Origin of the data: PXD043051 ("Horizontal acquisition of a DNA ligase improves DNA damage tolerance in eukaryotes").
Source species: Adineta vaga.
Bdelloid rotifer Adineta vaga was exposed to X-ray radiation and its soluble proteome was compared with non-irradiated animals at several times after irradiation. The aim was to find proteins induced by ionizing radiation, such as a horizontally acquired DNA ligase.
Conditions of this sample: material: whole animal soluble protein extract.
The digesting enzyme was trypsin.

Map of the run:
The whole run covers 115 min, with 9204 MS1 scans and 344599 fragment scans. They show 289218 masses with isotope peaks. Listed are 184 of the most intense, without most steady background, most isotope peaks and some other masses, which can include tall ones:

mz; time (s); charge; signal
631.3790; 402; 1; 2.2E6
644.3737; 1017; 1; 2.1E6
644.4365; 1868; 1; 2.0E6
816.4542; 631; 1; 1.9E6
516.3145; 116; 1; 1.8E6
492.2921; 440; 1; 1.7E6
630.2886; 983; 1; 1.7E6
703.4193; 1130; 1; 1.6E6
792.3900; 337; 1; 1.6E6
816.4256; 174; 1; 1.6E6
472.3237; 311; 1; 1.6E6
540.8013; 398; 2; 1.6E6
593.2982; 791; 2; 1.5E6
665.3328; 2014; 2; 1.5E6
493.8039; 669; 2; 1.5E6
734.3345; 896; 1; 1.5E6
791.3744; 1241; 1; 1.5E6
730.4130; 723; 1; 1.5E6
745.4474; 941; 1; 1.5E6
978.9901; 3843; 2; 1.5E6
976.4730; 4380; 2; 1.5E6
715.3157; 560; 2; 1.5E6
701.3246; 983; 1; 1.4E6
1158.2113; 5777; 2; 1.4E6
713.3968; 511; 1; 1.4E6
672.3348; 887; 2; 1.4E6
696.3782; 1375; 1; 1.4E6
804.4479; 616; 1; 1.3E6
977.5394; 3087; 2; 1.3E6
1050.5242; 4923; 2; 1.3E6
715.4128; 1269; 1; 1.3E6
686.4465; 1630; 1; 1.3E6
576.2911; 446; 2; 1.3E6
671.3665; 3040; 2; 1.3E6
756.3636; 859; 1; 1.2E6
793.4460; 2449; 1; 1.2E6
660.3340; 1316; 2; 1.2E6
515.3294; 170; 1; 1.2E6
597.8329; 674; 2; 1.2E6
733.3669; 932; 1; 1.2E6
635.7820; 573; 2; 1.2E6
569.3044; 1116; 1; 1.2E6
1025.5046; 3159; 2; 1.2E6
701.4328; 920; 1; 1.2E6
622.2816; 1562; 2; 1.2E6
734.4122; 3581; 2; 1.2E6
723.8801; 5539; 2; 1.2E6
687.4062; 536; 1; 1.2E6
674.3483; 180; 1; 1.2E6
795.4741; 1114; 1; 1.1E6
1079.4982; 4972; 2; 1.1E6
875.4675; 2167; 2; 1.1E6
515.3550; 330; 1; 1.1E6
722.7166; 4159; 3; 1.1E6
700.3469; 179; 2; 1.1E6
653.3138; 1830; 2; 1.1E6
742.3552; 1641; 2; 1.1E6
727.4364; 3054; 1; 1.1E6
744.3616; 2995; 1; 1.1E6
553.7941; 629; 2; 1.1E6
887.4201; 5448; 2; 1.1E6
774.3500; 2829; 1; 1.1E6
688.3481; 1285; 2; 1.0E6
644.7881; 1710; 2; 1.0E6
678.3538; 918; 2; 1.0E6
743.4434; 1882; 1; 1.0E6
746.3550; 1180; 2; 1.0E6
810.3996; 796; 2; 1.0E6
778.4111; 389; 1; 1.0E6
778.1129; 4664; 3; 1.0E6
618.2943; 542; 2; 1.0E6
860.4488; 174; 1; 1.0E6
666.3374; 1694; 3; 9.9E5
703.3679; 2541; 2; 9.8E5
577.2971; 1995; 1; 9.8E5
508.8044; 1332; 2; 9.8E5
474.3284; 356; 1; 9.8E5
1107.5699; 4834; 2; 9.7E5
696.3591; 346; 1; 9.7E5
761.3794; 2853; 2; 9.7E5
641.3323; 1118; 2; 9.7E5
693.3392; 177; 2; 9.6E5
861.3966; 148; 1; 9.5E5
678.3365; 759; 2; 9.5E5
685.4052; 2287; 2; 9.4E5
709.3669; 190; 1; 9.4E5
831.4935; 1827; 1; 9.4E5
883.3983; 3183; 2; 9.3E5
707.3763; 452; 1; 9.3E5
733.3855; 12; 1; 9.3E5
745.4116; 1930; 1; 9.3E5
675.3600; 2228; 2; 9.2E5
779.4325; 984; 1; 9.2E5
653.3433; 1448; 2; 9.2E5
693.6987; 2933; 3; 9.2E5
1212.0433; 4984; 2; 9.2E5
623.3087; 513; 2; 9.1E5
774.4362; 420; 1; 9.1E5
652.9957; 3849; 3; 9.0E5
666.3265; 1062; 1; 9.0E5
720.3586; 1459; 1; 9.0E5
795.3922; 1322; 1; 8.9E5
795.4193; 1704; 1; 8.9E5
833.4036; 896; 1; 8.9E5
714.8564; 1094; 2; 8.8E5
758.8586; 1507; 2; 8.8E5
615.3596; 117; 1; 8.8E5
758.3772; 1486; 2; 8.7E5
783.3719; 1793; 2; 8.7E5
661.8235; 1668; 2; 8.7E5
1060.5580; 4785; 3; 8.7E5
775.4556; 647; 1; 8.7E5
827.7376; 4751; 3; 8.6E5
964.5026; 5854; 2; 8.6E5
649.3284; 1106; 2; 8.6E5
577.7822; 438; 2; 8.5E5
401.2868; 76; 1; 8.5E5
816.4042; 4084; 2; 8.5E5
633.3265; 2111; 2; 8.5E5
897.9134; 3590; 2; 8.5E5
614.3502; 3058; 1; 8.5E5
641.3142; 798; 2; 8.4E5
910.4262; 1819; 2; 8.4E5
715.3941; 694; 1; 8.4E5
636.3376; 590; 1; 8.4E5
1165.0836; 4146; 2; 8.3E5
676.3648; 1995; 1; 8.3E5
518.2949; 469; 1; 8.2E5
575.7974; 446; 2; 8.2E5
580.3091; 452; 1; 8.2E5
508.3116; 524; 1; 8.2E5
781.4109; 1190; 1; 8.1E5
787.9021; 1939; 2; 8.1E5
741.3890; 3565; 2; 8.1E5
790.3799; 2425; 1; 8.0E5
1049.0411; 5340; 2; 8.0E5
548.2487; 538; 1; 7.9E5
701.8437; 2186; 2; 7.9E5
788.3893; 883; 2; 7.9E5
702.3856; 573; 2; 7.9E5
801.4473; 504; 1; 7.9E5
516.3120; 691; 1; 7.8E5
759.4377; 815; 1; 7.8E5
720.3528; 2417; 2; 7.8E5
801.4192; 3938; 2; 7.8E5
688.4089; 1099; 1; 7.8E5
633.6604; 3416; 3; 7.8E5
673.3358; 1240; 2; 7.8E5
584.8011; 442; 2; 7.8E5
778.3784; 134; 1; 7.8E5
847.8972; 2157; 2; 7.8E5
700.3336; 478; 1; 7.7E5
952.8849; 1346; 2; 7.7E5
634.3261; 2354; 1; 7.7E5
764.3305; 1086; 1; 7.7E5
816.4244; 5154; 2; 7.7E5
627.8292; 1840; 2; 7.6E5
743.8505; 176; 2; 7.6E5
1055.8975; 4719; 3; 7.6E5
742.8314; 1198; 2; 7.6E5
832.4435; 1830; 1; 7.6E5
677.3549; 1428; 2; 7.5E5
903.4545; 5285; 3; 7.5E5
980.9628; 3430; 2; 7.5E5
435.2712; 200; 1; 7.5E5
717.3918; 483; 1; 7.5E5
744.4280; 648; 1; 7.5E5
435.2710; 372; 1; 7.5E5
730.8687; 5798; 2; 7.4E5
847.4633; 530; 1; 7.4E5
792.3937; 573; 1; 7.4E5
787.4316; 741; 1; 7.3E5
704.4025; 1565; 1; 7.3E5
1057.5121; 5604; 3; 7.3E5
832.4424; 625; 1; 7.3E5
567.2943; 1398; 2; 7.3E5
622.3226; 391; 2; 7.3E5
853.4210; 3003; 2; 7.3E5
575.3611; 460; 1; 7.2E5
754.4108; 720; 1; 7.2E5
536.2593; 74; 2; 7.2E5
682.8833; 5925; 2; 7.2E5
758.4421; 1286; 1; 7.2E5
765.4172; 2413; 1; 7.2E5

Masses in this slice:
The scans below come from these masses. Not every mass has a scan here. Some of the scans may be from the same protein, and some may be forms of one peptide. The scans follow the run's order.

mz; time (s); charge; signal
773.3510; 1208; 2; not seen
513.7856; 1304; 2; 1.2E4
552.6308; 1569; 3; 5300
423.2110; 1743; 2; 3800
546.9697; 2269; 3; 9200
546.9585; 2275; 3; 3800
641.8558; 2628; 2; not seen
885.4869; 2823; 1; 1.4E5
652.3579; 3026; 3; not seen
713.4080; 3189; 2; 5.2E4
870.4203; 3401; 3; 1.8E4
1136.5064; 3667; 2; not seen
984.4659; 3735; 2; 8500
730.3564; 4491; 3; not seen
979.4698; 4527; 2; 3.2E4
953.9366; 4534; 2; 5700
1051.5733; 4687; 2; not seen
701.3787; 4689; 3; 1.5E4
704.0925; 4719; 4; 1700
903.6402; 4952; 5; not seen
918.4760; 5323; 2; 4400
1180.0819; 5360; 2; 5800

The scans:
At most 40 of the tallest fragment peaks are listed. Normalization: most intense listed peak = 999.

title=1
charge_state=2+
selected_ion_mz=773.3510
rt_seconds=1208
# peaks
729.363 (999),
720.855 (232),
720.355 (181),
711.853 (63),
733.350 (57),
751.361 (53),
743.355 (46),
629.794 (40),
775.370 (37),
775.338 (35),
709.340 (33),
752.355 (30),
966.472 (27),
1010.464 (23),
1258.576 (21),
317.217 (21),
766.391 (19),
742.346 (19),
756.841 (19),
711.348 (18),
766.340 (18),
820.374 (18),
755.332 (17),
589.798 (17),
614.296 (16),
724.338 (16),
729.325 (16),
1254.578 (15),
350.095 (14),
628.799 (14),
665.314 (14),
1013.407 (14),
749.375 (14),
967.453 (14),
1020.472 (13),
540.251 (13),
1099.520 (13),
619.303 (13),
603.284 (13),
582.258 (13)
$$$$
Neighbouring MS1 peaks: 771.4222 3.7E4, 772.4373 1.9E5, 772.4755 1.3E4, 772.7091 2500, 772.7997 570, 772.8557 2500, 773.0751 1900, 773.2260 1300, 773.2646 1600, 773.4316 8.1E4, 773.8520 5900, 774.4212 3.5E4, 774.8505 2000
Matched peaks: -
Top candidate: unknown

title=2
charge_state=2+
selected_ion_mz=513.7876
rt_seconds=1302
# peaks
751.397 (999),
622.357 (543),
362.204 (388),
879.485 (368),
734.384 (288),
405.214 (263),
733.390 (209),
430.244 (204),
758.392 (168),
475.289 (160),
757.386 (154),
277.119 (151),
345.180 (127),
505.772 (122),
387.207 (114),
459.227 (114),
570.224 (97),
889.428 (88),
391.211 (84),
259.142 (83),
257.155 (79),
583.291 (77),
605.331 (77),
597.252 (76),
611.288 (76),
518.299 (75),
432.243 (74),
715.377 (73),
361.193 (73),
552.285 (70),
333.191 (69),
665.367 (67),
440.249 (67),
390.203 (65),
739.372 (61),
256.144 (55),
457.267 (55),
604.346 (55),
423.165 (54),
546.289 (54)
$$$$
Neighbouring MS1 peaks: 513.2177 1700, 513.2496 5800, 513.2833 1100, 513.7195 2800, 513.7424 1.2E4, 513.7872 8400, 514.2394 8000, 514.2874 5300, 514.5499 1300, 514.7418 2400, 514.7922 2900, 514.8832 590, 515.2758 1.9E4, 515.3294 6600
Matched peaks: y3 +SQK = 362.204 | y4 +L = 475.289 | y5 +F = 622.357 | y6 +E = 751.397 | y7 +K = 879.485 | y7^2+ = 440.249 | b3 +FKE = 405.214 | b4 +F = 552.285 | b5 +L = 665.367 | b5^2+ = 333.191 | y3-NH3 = 345.180 | y5-H2O = 604.346 | y5-NH3 = 605.331 | y6-H2O = 733.390 | b2-NH3 = 259.142 | b3-H2O = 387.207 | b6-H2O = 734.384 | internal EF = 277.119 | internal EFL = 390.203 | internal KEFL = 518.299
Top candidate: FKEFLSQK
Confidence: fairly high
Protein: Arf-GAP domain-containing protein (EDS130_LOCUS23969, A0A814UF64, Adineta ricciae)

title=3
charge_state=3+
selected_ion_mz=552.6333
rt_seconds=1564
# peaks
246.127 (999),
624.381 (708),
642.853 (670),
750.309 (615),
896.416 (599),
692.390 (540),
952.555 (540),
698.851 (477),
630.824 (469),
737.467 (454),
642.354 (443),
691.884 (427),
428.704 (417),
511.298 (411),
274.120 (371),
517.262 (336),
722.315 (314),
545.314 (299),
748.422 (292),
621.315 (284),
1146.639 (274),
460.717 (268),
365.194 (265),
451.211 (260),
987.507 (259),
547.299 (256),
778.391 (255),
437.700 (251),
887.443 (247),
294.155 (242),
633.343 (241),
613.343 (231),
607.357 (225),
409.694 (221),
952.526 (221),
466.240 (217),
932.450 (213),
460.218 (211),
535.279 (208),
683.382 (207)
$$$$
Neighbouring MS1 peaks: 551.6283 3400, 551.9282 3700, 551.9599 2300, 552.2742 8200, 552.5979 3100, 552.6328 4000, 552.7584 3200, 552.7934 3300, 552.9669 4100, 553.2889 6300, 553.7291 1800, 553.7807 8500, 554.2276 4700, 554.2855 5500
Matched peaks: y4 = 511.298 | y5 +L = 624.381 | y6 +L = 737.467 | y9 +GGT = 952.555 | y10^2+ +H = 545.314 | y11 +G = 1146.639 | y12^2+ +H = 642.354 | y13^2+ +V = 691.884 | y14^2+ +I = 748.422 | b2 +C(cam)I = 274.120 | b8^2+ = 409.694 | b9^2+ +T = 460.218 | b13^2+ = 698.851 | y5-NH3 = 607.357 | y12-H2O^2+ = 633.343 | y13-NH3^2+ = 683.382 | b9-H2O^2+ = 451.211 | b12-H2O^2+ = 621.315 | a2 = 246.127 | internal VHG = 294.155 | internal LNH = 365.194 | y12^2+ isotope = 642.853 | y13^2+ isotope = 692.390
Top candidate: C(cam)IVHGHGGTLLNHLK
Confidence: high
Protein: Acetoacetyl-CoA synthetase (EDS130_LOCUS21694, A0A814RJK0, Adineta ricciae)

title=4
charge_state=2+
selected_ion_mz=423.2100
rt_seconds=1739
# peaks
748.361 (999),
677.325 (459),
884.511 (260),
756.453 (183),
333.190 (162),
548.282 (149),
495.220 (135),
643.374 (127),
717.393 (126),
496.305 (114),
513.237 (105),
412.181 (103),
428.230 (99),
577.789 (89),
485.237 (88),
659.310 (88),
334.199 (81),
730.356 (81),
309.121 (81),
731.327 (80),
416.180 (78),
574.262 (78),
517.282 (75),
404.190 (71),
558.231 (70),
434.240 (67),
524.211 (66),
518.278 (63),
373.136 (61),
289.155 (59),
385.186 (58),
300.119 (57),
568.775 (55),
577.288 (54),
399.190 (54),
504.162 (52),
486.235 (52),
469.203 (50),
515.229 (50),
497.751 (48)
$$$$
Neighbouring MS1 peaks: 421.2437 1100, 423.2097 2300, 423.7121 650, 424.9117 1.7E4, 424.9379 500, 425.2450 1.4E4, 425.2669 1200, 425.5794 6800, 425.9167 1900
Matched peaks: y2 +WK = 333.190 | y3 +T = 434.240 | y4 +N = 548.282 | y5 +E = 677.325 | y6 +A = 748.361 | b4 = 412.181 | y5-H2O = 659.310 | y6-H2O = 730.356 | b5-H2O = 495.220 | internal AENT = 416.180
Top candidate: PAENTWK
Confidence: high
Protein: phosphoserine transaminase (JYZ213_LOCUS44263, A0A819WPX8, Adineta steineri)

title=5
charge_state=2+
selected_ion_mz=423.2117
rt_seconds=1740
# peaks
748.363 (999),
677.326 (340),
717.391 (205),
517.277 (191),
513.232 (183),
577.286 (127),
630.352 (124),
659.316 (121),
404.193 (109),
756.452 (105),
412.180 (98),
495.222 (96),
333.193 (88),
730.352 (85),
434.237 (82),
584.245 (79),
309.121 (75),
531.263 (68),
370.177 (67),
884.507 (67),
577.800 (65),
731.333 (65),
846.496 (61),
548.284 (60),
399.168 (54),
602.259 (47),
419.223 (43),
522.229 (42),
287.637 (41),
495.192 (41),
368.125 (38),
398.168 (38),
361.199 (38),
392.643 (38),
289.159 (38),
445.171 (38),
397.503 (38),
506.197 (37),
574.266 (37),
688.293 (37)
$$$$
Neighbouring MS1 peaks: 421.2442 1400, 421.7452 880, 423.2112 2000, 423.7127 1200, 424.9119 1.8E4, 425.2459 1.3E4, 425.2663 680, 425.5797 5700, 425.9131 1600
The same precursor as scan 4 and at about the same time. Shared peaks include scan 4's b4, y2, y3, y4, y5 and y6.
Matched peaks: y2 +WK = 333.193 | y3 +T = 434.237 | y4 +N = 548.284 | y5 +E = 677.326 | y6 +A = 748.363 | b4 = 412.180 | b5 +T = 513.232 | y4-NH3 = 531.263 | y5-H2O = 659.316 | y6-H2O = 730.352 | y6-NH3 = 731.333 | b5-H2O = 495.222
Top candidate: PAENTWK
Confidence: high
Protein: phosphoserine transaminase (JYZ213_LOCUS44263, A0A819WPX8, Adineta steineri)

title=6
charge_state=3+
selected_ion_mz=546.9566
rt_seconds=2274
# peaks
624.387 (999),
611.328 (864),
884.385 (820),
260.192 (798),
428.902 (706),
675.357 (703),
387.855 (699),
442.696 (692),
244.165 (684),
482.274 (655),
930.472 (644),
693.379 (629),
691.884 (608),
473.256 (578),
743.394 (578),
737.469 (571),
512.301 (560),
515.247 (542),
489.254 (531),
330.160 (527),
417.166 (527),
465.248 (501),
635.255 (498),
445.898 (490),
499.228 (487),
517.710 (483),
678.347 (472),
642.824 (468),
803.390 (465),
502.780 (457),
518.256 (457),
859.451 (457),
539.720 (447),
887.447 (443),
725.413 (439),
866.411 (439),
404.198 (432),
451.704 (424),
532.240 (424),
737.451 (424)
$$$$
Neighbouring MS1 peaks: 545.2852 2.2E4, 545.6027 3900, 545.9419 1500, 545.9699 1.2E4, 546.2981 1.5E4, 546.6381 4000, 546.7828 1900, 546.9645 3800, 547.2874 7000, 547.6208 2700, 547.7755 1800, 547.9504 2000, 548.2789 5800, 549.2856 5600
Matched peaks: y2 +LK = 260.192 | y5 +LNH = 624.387 | y6 +L = 737.469 | y13^2+ = 691.884 | b9^2+ = 451.704 | b5-H2O = 532.240 | b9-H2O = 884.385 | b9-H2O^2+ = 442.696 | b10-H2O^2+ = 499.228
Top candidate: C(pyrocam)IVHGHGGTLLNHLK
Confidence: very low
Protein: Acetoacetyl-CoA synthetase (EDS130_LOCUS21694, A0A814RJK0, Adineta ricciae), if the peptide is right

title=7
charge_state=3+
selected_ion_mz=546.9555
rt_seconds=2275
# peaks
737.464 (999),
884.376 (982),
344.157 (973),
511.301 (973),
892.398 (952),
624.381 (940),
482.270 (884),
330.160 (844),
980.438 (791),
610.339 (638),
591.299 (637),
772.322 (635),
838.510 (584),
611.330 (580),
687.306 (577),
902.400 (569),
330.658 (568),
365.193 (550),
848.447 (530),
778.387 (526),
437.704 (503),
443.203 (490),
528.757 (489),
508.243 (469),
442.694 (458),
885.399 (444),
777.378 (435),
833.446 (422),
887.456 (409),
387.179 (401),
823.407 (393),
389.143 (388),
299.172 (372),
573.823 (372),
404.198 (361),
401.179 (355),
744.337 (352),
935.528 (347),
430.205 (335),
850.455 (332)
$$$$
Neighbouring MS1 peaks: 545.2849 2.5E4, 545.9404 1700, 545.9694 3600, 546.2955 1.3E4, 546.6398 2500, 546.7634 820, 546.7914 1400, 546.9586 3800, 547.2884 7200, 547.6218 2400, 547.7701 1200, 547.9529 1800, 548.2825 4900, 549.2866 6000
Relative to scan 3, the neutral mass is about 17.03 Da lighter. Shared peaks include scan 3's y4, y5 and y6. Shifted by that mass, divided by the ion's charge: scan 3's b8^2+ to 401.179.
Matched peaks: y4 = 511.301 | y5 +L = 624.381 | y6 +L = 737.464 | y7 +T = 838.510 | y11^2+ = 573.823 | b6 = 687.306 | b6^2+ = 344.157 | b7 +G = 744.337 | b8^2+ +G = 401.179 | b9 +T = 902.400 | b10^2+ +L = 508.243 | y9-NH3 = 935.528 | b9-H2O = 884.376 | b9-H2O^2+ = 442.694 | internal LNH = 365.193
Top candidate: C(pyrocam)IVHGHGGTLLNHLK
Confidence: medium
Protein: Acetoacetyl-CoA synthetase (EDS130_LOCUS21694, A0A814RJK0, Adineta ricciae), if the peptide is right

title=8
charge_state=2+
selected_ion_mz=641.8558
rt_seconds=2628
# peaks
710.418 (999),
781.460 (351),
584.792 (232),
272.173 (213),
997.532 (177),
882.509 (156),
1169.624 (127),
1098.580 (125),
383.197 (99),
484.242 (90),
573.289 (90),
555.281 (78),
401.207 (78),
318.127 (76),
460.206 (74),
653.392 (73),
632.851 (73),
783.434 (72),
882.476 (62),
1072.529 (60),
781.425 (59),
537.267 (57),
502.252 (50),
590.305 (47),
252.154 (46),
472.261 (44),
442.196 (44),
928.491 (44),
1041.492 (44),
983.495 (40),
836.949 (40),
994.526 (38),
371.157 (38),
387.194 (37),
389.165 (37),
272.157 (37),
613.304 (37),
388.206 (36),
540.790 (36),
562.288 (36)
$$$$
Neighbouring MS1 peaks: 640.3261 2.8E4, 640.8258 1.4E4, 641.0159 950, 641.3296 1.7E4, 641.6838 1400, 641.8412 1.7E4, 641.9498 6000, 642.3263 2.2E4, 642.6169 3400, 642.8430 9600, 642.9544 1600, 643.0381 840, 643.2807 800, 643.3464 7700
Matched peaks: y2 +PR = 272.173 | y11 = 1169.624 | b3 +LGT = 272.157 | b4 +D = 387.194 | b5 +P = 484.242 | b8 +SIV = 783.434 | y7-H2O = 781.460 | y9-NH3 = 994.526 | precursor-H2O^2+ = 632.851 | internal GTDP = 371.157
Top candidate: LGTDPSIVIDPR
Confidence: medium
Protein: Beta-lactamase-related domain-containing protein (EDS130_LOCUS28033, A0A814FKU4, Adineta ricciae), if the peptide is right

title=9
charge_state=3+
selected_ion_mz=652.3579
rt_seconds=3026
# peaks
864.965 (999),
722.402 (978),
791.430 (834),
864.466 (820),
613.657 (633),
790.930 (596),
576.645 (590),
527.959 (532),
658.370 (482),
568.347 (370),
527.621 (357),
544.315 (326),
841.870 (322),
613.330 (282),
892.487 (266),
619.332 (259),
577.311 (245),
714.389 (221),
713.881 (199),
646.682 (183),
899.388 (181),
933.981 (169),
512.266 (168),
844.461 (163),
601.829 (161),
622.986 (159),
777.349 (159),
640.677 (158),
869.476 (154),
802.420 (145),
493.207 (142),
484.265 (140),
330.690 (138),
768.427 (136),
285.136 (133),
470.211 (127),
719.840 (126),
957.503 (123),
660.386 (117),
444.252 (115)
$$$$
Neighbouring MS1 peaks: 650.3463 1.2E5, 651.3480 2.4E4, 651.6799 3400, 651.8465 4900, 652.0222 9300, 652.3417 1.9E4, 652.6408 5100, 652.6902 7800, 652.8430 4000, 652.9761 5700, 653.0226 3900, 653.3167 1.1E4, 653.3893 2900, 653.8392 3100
Matched peaks: y5 = 660.386 | y5^2+ = 330.690 | y9^2+ = 544.315 | y10^2+ +D = 601.829 | y11^2+ +L = 658.370 | y12^2+ +Q = 722.402 | y13^2+ +H = 790.930 | y13^3+ = 527.621 | y14^2+ +F = 864.466 | y14^3+ = 576.645 | y8-NH3 = 957.503 | y12-NH3^2+ = 713.881 | y13^3+ isotope = 527.959 | y12-NH3^2+ isotope = 714.389 | y13^2+ isotope = 791.430 | y14^2+ isotope = 864.965
Top candidate: VKFHQLDITNVESIRR
Confidence: fairly high
Protein: carbonyl reductase (NADPH) (JYZ213_LOCUS24649, A0A814TFF5, Adineta steineri)

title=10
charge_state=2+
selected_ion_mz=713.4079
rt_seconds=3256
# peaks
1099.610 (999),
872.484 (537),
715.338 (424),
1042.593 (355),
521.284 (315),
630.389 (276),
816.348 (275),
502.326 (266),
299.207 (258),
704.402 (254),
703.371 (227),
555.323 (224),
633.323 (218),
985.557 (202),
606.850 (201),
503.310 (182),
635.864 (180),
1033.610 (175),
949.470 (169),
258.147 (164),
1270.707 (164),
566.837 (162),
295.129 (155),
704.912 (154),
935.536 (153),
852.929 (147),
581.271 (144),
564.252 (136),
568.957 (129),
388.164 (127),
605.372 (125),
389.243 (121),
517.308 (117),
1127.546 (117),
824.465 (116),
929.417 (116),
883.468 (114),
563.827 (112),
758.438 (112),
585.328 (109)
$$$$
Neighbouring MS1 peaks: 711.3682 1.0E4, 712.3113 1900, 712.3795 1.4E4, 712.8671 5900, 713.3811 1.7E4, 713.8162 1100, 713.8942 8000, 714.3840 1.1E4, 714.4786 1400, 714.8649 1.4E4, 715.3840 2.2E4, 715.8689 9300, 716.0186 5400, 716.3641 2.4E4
Matched peaks: y3 +LEK = 389.243 | y4 +I = 502.326 | y5 +Q = 630.389 | y6 +Q = 758.438 | y7 +N = 872.484 | y8 +I = 985.557 | y9 +G = 1042.593 | y10 +G = 1099.610 | y11^2+ +I = 606.850 | y2-H2O = 258.147 | precursor-H2O^2+ = 704.402
Top candidate: GVGIGGINQQILEK
Confidence: fairly high
Protein: Uncharacterized protein (EDS130_LOCUS5801, A0A813U2C8, Adineta ricciae)

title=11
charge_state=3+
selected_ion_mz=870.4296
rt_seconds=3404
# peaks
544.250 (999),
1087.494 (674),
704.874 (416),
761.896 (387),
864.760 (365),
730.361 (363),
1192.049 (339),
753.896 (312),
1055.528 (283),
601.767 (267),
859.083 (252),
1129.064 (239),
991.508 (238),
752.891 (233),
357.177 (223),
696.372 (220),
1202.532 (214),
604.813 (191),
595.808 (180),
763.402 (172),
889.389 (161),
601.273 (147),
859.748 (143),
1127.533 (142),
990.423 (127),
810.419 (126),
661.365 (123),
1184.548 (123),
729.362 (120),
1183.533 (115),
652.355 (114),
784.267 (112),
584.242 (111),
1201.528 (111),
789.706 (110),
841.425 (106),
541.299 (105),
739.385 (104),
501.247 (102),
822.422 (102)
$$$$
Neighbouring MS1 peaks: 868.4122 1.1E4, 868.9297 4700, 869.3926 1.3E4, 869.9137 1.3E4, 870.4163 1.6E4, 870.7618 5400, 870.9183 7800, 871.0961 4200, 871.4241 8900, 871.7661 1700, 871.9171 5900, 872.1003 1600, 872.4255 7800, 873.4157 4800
Matched peaks: -
Top candidate: no reliable match

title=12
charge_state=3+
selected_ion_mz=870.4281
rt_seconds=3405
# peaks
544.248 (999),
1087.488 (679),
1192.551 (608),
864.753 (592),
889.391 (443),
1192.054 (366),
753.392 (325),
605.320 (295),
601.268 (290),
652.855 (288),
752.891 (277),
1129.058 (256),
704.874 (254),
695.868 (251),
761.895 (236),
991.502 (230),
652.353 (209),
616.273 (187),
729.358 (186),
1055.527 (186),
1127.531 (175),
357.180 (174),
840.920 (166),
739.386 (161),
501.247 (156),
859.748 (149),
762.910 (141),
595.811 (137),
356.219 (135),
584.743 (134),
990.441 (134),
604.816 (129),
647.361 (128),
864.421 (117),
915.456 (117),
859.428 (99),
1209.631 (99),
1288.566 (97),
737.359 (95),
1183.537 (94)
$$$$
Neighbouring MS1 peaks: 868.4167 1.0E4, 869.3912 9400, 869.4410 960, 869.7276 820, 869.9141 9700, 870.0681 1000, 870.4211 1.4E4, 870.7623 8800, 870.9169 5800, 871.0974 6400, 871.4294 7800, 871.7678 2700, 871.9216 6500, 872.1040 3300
Matched peaks: -
Top candidate: no peptide assigned

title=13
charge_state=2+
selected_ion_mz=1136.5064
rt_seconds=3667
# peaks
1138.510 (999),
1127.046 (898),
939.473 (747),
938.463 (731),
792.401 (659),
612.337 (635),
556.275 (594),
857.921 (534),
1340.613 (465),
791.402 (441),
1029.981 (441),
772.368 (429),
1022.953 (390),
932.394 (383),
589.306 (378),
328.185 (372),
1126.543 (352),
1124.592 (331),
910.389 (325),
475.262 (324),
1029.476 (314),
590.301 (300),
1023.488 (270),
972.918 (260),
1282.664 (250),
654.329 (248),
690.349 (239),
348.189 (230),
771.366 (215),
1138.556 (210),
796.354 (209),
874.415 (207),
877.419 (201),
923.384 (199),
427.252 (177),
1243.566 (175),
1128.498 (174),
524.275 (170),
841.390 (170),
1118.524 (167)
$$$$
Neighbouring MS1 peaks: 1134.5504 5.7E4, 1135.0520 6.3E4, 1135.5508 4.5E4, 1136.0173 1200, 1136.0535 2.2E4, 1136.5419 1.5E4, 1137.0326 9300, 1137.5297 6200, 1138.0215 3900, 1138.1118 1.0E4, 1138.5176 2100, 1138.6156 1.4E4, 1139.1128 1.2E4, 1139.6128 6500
Matched peaks: y3 +SNK = 348.189 | y7 = 796.354 | y8 +N = 910.389 | y9 +I = 1023.488 | y11 +GY = 1243.566 | y12 +P = 1340.613 | y16^2+ = 923.384 | y17^2+ +V = 972.918 | b3 +DIV = 328.185 | b4 +V = 427.252 | b6 +NA = 612.337 | b7 +C(cam) = 772.368 | b8 +C(cam) = 932.394 | b5-NH3 = 524.275
Top candidate: DIVVNAC(cam)C(cam)PGYINTDMTSNK
Confidence: high
Protein: carbonyl reductase (NADPH) (JYZ213_LOCUS24649, A0A814TFF5, Adineta steineri)

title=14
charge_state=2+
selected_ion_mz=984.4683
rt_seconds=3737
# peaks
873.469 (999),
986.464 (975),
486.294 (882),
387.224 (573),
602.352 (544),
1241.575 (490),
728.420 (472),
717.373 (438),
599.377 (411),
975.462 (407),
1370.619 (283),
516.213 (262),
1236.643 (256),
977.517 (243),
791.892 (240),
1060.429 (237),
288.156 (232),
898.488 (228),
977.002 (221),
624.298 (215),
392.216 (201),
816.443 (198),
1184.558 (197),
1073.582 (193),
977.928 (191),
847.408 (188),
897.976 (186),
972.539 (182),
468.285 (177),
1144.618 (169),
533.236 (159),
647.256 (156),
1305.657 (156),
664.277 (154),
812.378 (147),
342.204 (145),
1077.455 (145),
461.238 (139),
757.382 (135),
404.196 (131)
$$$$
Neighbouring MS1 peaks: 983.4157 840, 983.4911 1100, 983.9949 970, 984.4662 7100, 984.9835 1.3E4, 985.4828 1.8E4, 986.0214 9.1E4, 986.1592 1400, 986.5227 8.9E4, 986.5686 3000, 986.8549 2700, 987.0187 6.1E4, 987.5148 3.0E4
Matched peaks: y4 = 392.216 | y6 +PL = 602.352 | y7 +D = 717.373 | y8 +V = 816.443 | y9 +G = 873.469 | y10 +V = 972.539 | y11 +T = 1073.582 | y12 +A = 1144.618 | b3 +QFQ = 404.196 | b4 +E = 533.236 | b5 +M = 664.277 | b4-NH3 = 516.213 | b5-NH3 = 647.256 | b9-H2O = 1077.455 | precursor-H2O^2+ = 975.462
Top candidate: QFQEMC(cam)ATVGVDPLASSK
Confidence: high
Protein: Uncharacterized protein (EDS130_LOCUS5801, A0A813U2C8, Adineta ricciae)
Further peaks fit a co-eluting peptide: STVVVIEGPQFSTYAENK/2 at m/z 985.00, with b3 = 288.156 | b4 = 387.224 | y4 = 461.238 | b5 = 486.294 | b6 = 599.377 | y5 = 624.298 | b7 = 728.420 | y7 = 812.378 | y10 = 1184.558 | y11 = 1241.575 | y12 = 1370.619

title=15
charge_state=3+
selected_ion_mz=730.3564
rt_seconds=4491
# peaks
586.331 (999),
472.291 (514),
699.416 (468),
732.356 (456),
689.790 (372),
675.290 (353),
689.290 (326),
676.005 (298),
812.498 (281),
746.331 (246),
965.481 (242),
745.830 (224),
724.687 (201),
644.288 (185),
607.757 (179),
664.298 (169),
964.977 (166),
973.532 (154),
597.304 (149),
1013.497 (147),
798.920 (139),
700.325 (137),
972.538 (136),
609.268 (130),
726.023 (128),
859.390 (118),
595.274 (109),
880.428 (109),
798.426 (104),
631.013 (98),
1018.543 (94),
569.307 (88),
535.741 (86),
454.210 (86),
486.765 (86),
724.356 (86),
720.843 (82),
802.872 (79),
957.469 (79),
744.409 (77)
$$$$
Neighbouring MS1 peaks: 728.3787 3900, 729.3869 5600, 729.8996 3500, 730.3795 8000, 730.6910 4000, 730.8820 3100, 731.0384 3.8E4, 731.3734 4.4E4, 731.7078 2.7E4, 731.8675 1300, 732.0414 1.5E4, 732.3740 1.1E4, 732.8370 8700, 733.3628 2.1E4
Matched peaks: -
Top candidate: none found

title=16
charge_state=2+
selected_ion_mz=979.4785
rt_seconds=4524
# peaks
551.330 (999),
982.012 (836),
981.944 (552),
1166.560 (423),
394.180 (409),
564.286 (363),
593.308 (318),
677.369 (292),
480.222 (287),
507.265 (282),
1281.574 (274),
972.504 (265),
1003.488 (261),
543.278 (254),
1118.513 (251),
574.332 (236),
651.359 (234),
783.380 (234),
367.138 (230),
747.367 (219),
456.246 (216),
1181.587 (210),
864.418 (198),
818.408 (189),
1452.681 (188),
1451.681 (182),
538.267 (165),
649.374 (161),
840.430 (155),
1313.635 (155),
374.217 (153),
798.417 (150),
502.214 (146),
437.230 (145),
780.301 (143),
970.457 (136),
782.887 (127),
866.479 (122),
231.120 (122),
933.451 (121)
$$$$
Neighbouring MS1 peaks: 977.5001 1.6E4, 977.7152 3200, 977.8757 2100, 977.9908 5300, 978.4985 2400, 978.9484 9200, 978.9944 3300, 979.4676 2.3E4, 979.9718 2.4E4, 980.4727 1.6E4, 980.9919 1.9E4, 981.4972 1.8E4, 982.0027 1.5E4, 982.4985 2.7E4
Matched peaks: y4 = 456.246 | y5 +S = 543.278 | y7 +GF = 747.367 | y8 +A = 818.408 | y10 +AN = 1003.488 | y11 +D = 1118.513 | y12 +Y = 1281.574 | y14 +GL = 1451.681 | y15^2+ +L = 782.887 | y16^2+ +Y = 864.418 | b2 +MV = 231.120 | b3 +Y = 394.180 | b4 +L = 507.265 | b5 +G = 564.286 | b6 +L = 677.369 | b7 +Y = 840.430 | a6 = 649.374 | y14 isotope = 1452.681
Top candidate: MVYLGLYDANAGFSPDPK
Confidence: high
Protein: Arf-GAP domain-containing protein (EDS130_LOCUS23969, A0A814UF64, Adineta ricciae)

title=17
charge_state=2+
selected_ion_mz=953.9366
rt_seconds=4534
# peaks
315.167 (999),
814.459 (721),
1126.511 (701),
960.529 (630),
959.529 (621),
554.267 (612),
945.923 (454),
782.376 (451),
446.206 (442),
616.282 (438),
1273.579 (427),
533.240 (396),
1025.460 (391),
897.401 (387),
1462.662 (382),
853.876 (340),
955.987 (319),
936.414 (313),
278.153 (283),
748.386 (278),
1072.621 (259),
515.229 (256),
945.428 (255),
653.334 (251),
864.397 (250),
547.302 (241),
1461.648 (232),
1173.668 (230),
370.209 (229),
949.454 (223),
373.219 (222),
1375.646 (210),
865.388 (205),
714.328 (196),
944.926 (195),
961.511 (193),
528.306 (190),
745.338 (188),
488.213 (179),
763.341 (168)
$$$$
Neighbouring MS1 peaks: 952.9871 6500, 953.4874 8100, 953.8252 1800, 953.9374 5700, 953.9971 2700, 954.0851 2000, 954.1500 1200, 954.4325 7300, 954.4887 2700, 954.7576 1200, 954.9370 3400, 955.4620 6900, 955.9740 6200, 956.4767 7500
Matched peaks: y2 +MK = 278.153 | y4 +EF = 554.267 | y5 +V = 653.334 | y6 +E = 782.376 | y7 +D = 897.401 | y8 +Q = 1025.460 | y9 +T = 1126.511 | y10 +F = 1273.579 | y12 +ST = 1461.648 | y14^2+ +NM = 853.876 | b3 +SIN = 315.167 | b4 +M = 446.206 | b5 +S = 533.240 | b5-H2O = 515.229 | b6-H2O = 616.282 | b7-H2O = 763.341 | b8-H2O = 864.397 | precursor-H2O^2+ = 944.926 | precursor-NH3^2+ = 945.428 | precursor-NH3^2+ isotope = 945.923 | y12 isotope = 1462.662
Top candidate: SINMSTFTQDEVEFMK
Confidence: high
Protein: Arf-GAP domain-containing protein (EDS130_LOCUS23969, A0A814UF64, Adineta ricciae)

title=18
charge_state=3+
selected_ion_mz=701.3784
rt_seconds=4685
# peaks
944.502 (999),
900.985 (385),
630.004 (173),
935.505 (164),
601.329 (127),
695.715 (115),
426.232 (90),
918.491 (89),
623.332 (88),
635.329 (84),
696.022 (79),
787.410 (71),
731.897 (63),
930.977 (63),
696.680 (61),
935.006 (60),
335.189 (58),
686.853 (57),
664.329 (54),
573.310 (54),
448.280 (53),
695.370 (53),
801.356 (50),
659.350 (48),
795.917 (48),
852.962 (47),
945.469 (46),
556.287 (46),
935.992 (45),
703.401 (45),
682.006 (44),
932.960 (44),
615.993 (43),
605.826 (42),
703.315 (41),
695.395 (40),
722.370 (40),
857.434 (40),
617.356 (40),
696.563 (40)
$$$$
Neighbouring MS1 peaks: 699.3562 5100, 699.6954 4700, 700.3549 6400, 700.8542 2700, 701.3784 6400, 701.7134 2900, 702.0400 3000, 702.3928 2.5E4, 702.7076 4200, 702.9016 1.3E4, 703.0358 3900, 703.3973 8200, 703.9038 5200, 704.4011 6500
Matched peaks: y3 +STK = 335.189 | y4 +L = 448.280 | y8 = 918.491 | y12^2+ = 731.897 | y13^2+ +Q = 795.917 | y15^2+ +PI = 900.985 | y16^2+ +S = 944.502 | y16^3+ = 630.004 | y16-H2O^2+ = 935.505 | y16-NH3^2+ = 935.992 | b6-NH3 = 623.332 | precursor-H2O^3+ = 695.370 | internal SPIQ = 426.232
Top candidate: TLSPIQFHFINQDLLSTK
Confidence: fairly high
Protein: Uroporphyrinogen-III synthase (EDS130_LOCUS29140, A0A815YXJ5, Adineta ricciae)

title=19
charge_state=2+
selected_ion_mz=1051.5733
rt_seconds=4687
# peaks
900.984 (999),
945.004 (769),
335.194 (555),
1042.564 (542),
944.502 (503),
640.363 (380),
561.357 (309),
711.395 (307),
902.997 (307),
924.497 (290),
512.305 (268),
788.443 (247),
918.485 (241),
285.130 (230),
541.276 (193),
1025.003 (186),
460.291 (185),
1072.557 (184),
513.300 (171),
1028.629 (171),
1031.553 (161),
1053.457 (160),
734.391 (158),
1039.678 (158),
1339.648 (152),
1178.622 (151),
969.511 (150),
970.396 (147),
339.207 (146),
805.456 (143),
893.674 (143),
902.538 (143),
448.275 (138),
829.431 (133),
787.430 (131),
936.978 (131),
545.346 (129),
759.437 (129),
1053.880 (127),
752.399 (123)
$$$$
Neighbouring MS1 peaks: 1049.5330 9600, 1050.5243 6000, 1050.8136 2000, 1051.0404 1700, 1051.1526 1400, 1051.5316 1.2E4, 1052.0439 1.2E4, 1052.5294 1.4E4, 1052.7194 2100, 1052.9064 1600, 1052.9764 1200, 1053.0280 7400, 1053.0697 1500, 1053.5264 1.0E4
The same neutral mass as scan 18, in a different charge state and at about the same time. Recurring here: that scan's y3, y4, y8, y15^2+ and y16^2+.
Matched peaks: y3 +STK = 335.194 | y4 +L = 448.275 | y5 +L = 561.357 | y8 +NQD = 918.485 | y9 +I = 1031.553 | y10 +F = 1178.622 | y15^2+ = 900.984 | y16^2+ +S = 944.502 | b5 = 512.305 | b6 +Q = 640.363 | b7 +F = 787.430 | b8 +H = 924.497 | b17-H2O^2+ = 969.511 | a7 = 759.437 | precursor-H2O^2+ = 1042.564 | y16^2+ isotope = 945.004
Top candidate: TLSPIQFHFINQDLLSTK
Confidence: high
Protein: Uroporphyrinogen-III synthase (EDS130_LOCUS29140, A0A815YXJ5, Adineta ricciae)

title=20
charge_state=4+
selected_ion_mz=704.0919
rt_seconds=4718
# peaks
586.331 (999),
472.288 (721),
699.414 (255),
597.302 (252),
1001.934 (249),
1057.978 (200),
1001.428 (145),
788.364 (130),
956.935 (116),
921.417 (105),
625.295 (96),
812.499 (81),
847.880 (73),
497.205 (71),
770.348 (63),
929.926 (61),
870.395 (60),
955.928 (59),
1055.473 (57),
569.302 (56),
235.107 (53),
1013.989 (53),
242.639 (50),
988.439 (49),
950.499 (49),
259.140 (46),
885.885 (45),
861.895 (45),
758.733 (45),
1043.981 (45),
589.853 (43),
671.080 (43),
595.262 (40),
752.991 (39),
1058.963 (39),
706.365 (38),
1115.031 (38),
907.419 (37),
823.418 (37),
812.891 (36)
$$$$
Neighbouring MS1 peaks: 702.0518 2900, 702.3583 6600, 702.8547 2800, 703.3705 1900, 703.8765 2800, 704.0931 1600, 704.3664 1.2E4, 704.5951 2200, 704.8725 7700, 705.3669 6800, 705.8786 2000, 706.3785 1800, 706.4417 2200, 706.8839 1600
Matched peaks: -
Top candidate: unknown

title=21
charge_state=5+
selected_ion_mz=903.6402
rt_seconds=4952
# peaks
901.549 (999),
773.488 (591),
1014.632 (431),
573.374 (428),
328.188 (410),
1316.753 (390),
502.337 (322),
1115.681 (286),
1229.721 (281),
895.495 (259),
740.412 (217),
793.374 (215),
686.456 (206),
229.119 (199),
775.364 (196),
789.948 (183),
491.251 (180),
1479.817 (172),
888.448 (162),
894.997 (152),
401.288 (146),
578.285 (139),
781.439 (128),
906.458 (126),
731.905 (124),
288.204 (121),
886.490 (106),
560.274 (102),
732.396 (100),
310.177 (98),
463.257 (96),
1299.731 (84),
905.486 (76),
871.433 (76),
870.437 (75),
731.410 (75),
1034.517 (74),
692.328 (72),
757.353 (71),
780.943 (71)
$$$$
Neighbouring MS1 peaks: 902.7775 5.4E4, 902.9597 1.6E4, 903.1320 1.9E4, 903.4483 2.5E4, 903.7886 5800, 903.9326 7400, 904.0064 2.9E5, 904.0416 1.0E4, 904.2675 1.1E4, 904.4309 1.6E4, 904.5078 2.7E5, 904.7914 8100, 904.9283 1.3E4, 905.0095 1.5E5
Matched peaks: -
Top candidate: no reliable match
Several fragments fit a peptide of similar m/z: EVVYSNTIQSLATIIR/2 at m/z 904.00, with b2 = 229.119 | y2 = 288.204 | b3 = 328.188 | y3 = 401.288 | b4 = 491.251 | y4 = 502.337 | y5 = 573.374 | b5 = 578.285 | y6 = 686.456 | b6 = 692.328 | y7 = 773.488 | b7 = 793.374 | y8 = 901.549 | b8 = 906.458 | y9 = 1014.632 | b9 = 1034.517 | y10 = 1115.681 | y11 = 1229.721 | y12 = 1316.753 | y13 = 1479.817

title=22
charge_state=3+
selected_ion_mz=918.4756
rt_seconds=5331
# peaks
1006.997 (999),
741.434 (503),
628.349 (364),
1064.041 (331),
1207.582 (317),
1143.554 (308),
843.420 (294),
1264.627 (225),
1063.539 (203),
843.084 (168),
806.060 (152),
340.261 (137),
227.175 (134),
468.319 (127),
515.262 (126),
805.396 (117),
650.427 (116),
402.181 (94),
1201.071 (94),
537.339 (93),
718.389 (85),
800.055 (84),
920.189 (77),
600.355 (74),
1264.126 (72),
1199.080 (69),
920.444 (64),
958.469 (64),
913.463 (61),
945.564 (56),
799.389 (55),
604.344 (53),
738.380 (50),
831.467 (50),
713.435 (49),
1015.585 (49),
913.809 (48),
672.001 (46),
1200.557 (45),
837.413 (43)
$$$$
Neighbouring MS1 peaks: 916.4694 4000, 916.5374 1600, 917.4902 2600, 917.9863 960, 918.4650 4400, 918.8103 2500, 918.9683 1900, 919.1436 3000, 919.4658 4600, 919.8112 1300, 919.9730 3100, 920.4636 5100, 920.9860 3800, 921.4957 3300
Matched peaks: y5 = 604.344 | y6 +N = 718.389 | y7 +L = 831.467 | y17^2+ = 958.469 | y18^2+ +P = 1006.997 | y19^2+ +I = 1063.539 | y20^2+ +C(cam) = 1143.554 | y21^2+ +Q = 1207.582 | y21^3+ = 805.396 | y22^2+ +I = 1264.126 | b2 +IL = 227.175 | b3 +I = 340.261 | b4 +Q = 468.319 | b5 +C(cam) = 628.349 | b6 +I = 741.434 | y21-NH3^2+ = 1199.080 | a5 = 600.355 | a6 = 713.435 | internal IQC(cam) = 402.181 | internal LIQC(cam) = 515.262 | y19^2+ isotope = 1064.041
Top candidate: ILIQC(cam)IPGELSMDHTTILNSLQTR
Confidence: fairly high
Protein: Uncharacterized protein (EDS130_LOCUS5801, A0A813U2C8, Adineta ricciae)

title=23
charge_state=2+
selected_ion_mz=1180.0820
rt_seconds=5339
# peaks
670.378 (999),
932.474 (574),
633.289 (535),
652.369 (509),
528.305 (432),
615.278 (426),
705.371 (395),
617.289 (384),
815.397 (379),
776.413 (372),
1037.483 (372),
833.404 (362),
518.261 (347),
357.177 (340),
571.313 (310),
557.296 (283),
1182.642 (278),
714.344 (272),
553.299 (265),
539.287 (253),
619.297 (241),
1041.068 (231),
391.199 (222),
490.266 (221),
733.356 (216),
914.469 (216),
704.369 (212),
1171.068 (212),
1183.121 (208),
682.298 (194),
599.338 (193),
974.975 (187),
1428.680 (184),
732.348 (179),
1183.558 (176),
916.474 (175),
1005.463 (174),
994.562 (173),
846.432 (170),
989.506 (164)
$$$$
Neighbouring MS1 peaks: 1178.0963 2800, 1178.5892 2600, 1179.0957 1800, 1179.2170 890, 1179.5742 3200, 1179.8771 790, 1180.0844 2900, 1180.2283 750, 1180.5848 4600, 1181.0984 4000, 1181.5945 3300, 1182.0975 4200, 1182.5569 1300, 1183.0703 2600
Matched peaks: y6 = 705.371 | y7 +A = 776.413 | y9 +C(cam)T = 1037.483 | y13^2+ = 714.344 | b5 = 518.261 | b6 +D = 633.289 | b7 +V = 732.348 | b8 +T = 833.404 | b9 +V = 932.474 | b10 +G = 989.506 | b6-H2O = 615.278 | b8-H2O = 815.397 | b9-H2O = 914.469 | a5 = 490.266 | precursor-H2O^2+ = 1171.068 | internal VGSF = 391.199
Top candidate: GPTYVDVTVGSFVC(cam)TAC(cam)SGLLR
Confidence: fairly high
Protein: Arf-GAP domain-containing protein (EDS130_LOCUS23969, A0A814UF64, Adineta ricciae)

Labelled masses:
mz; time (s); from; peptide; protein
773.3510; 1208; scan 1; unknown; -
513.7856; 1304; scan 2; FKEFLSQK; Arf-GAP domain-containing protein (A0A814UF64)
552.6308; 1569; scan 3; C(cam)IVHGHGGTLLNHLK; Acetoacetyl-CoA synthetase (A0A814RJK0)
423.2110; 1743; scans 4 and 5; PAENTWK; phosphoserine transaminase (A0A819WPX8)
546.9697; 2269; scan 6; C(pyrocam)IVHGHGGTLLNHLK (only a guess); Acetoacetyl-CoA synthetase (A0A814RJK0), if the peptide is right
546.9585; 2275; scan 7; C(pyrocam)IVHGHGGTLLNHLK (uncertain); Acetoacetyl-CoA synthetase (A0A814RJK0), if the peptide is right
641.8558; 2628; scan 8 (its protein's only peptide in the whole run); LGTDPSIVIDPR (uncertain); Beta-lactamase-related domain-containing protein (A0A814FKU4), if the peptide is right (rests on one peptide)
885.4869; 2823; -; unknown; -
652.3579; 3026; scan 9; VKFHQLDITNVESIRR; carbonyl reductase (NADPH) (A0A814TFF5)
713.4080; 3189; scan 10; GVGIGGINQQILEK; Uncharacterized protein (A0A813U2C8)
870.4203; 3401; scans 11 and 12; unknown; -
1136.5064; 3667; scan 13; DIVVNAC(cam)C(cam)PGYINTDMTSNK; carbonyl reductase (NADPH) (A0A814TFF5)
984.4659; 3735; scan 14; QFQEMC(cam)ATVGVDPLASSK; Uncharacterized protein (A0A813U2C8)
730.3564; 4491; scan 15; unknown; -
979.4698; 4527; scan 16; MVYLGLYDANAGFSPDPK; Arf-GAP domain-containing protein (A0A814UF64)
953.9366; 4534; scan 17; SINMSTFTQDEVEFMK; Arf-GAP domain-containing protein (A0A814UF64)
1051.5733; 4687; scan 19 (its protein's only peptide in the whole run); TLSPIQFHFINQDLLSTK; Uroporphyrinogen-III synthase (A0A815YXJ5) (rests on one peptide)
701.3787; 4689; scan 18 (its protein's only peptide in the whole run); TLSPIQFHFINQDLLSTK; Uroporphyrinogen-III synthase (A0A815YXJ5) (rests on one peptide)
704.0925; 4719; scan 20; unknown; -
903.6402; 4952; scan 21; unknown; -
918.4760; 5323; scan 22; ILIQC(cam)IPGELSMDHTTILNSLQTR; Uncharacterized protein (A0A813U2C8)
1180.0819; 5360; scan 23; GPTYVDVTVGSFVC(cam)TAC(cam)SGLLR; Arf-GAP domain-containing protein (A0A814UF64)

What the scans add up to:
- Scans 2, 16, 17 and 23: 4 peptides of Arf-GAP domain-containing protein (EDS130_LOCUS23969, A0A814UF64, Adineta ricciae). These scans cover residues 39-60, 70-85, 94-111 and 116-123 of its 450 residues.
- Scans 9 and 13: 2 peptides of carbonyl reductase (NADPH) (JYZ213_LOCUS24649, A0A814TFF5, Adineta steineri). These scans cover residues 90-105 and 251-270 of its 310 residues.
- Scans 10, 14 and 22: 3 peptides of Uncharacterized protein (EDS130_LOCUS5801, A0A813U2C8, Adineta ricciae). These scans cover residues 624-637, 686-703 and 791-814 of its 874 residues.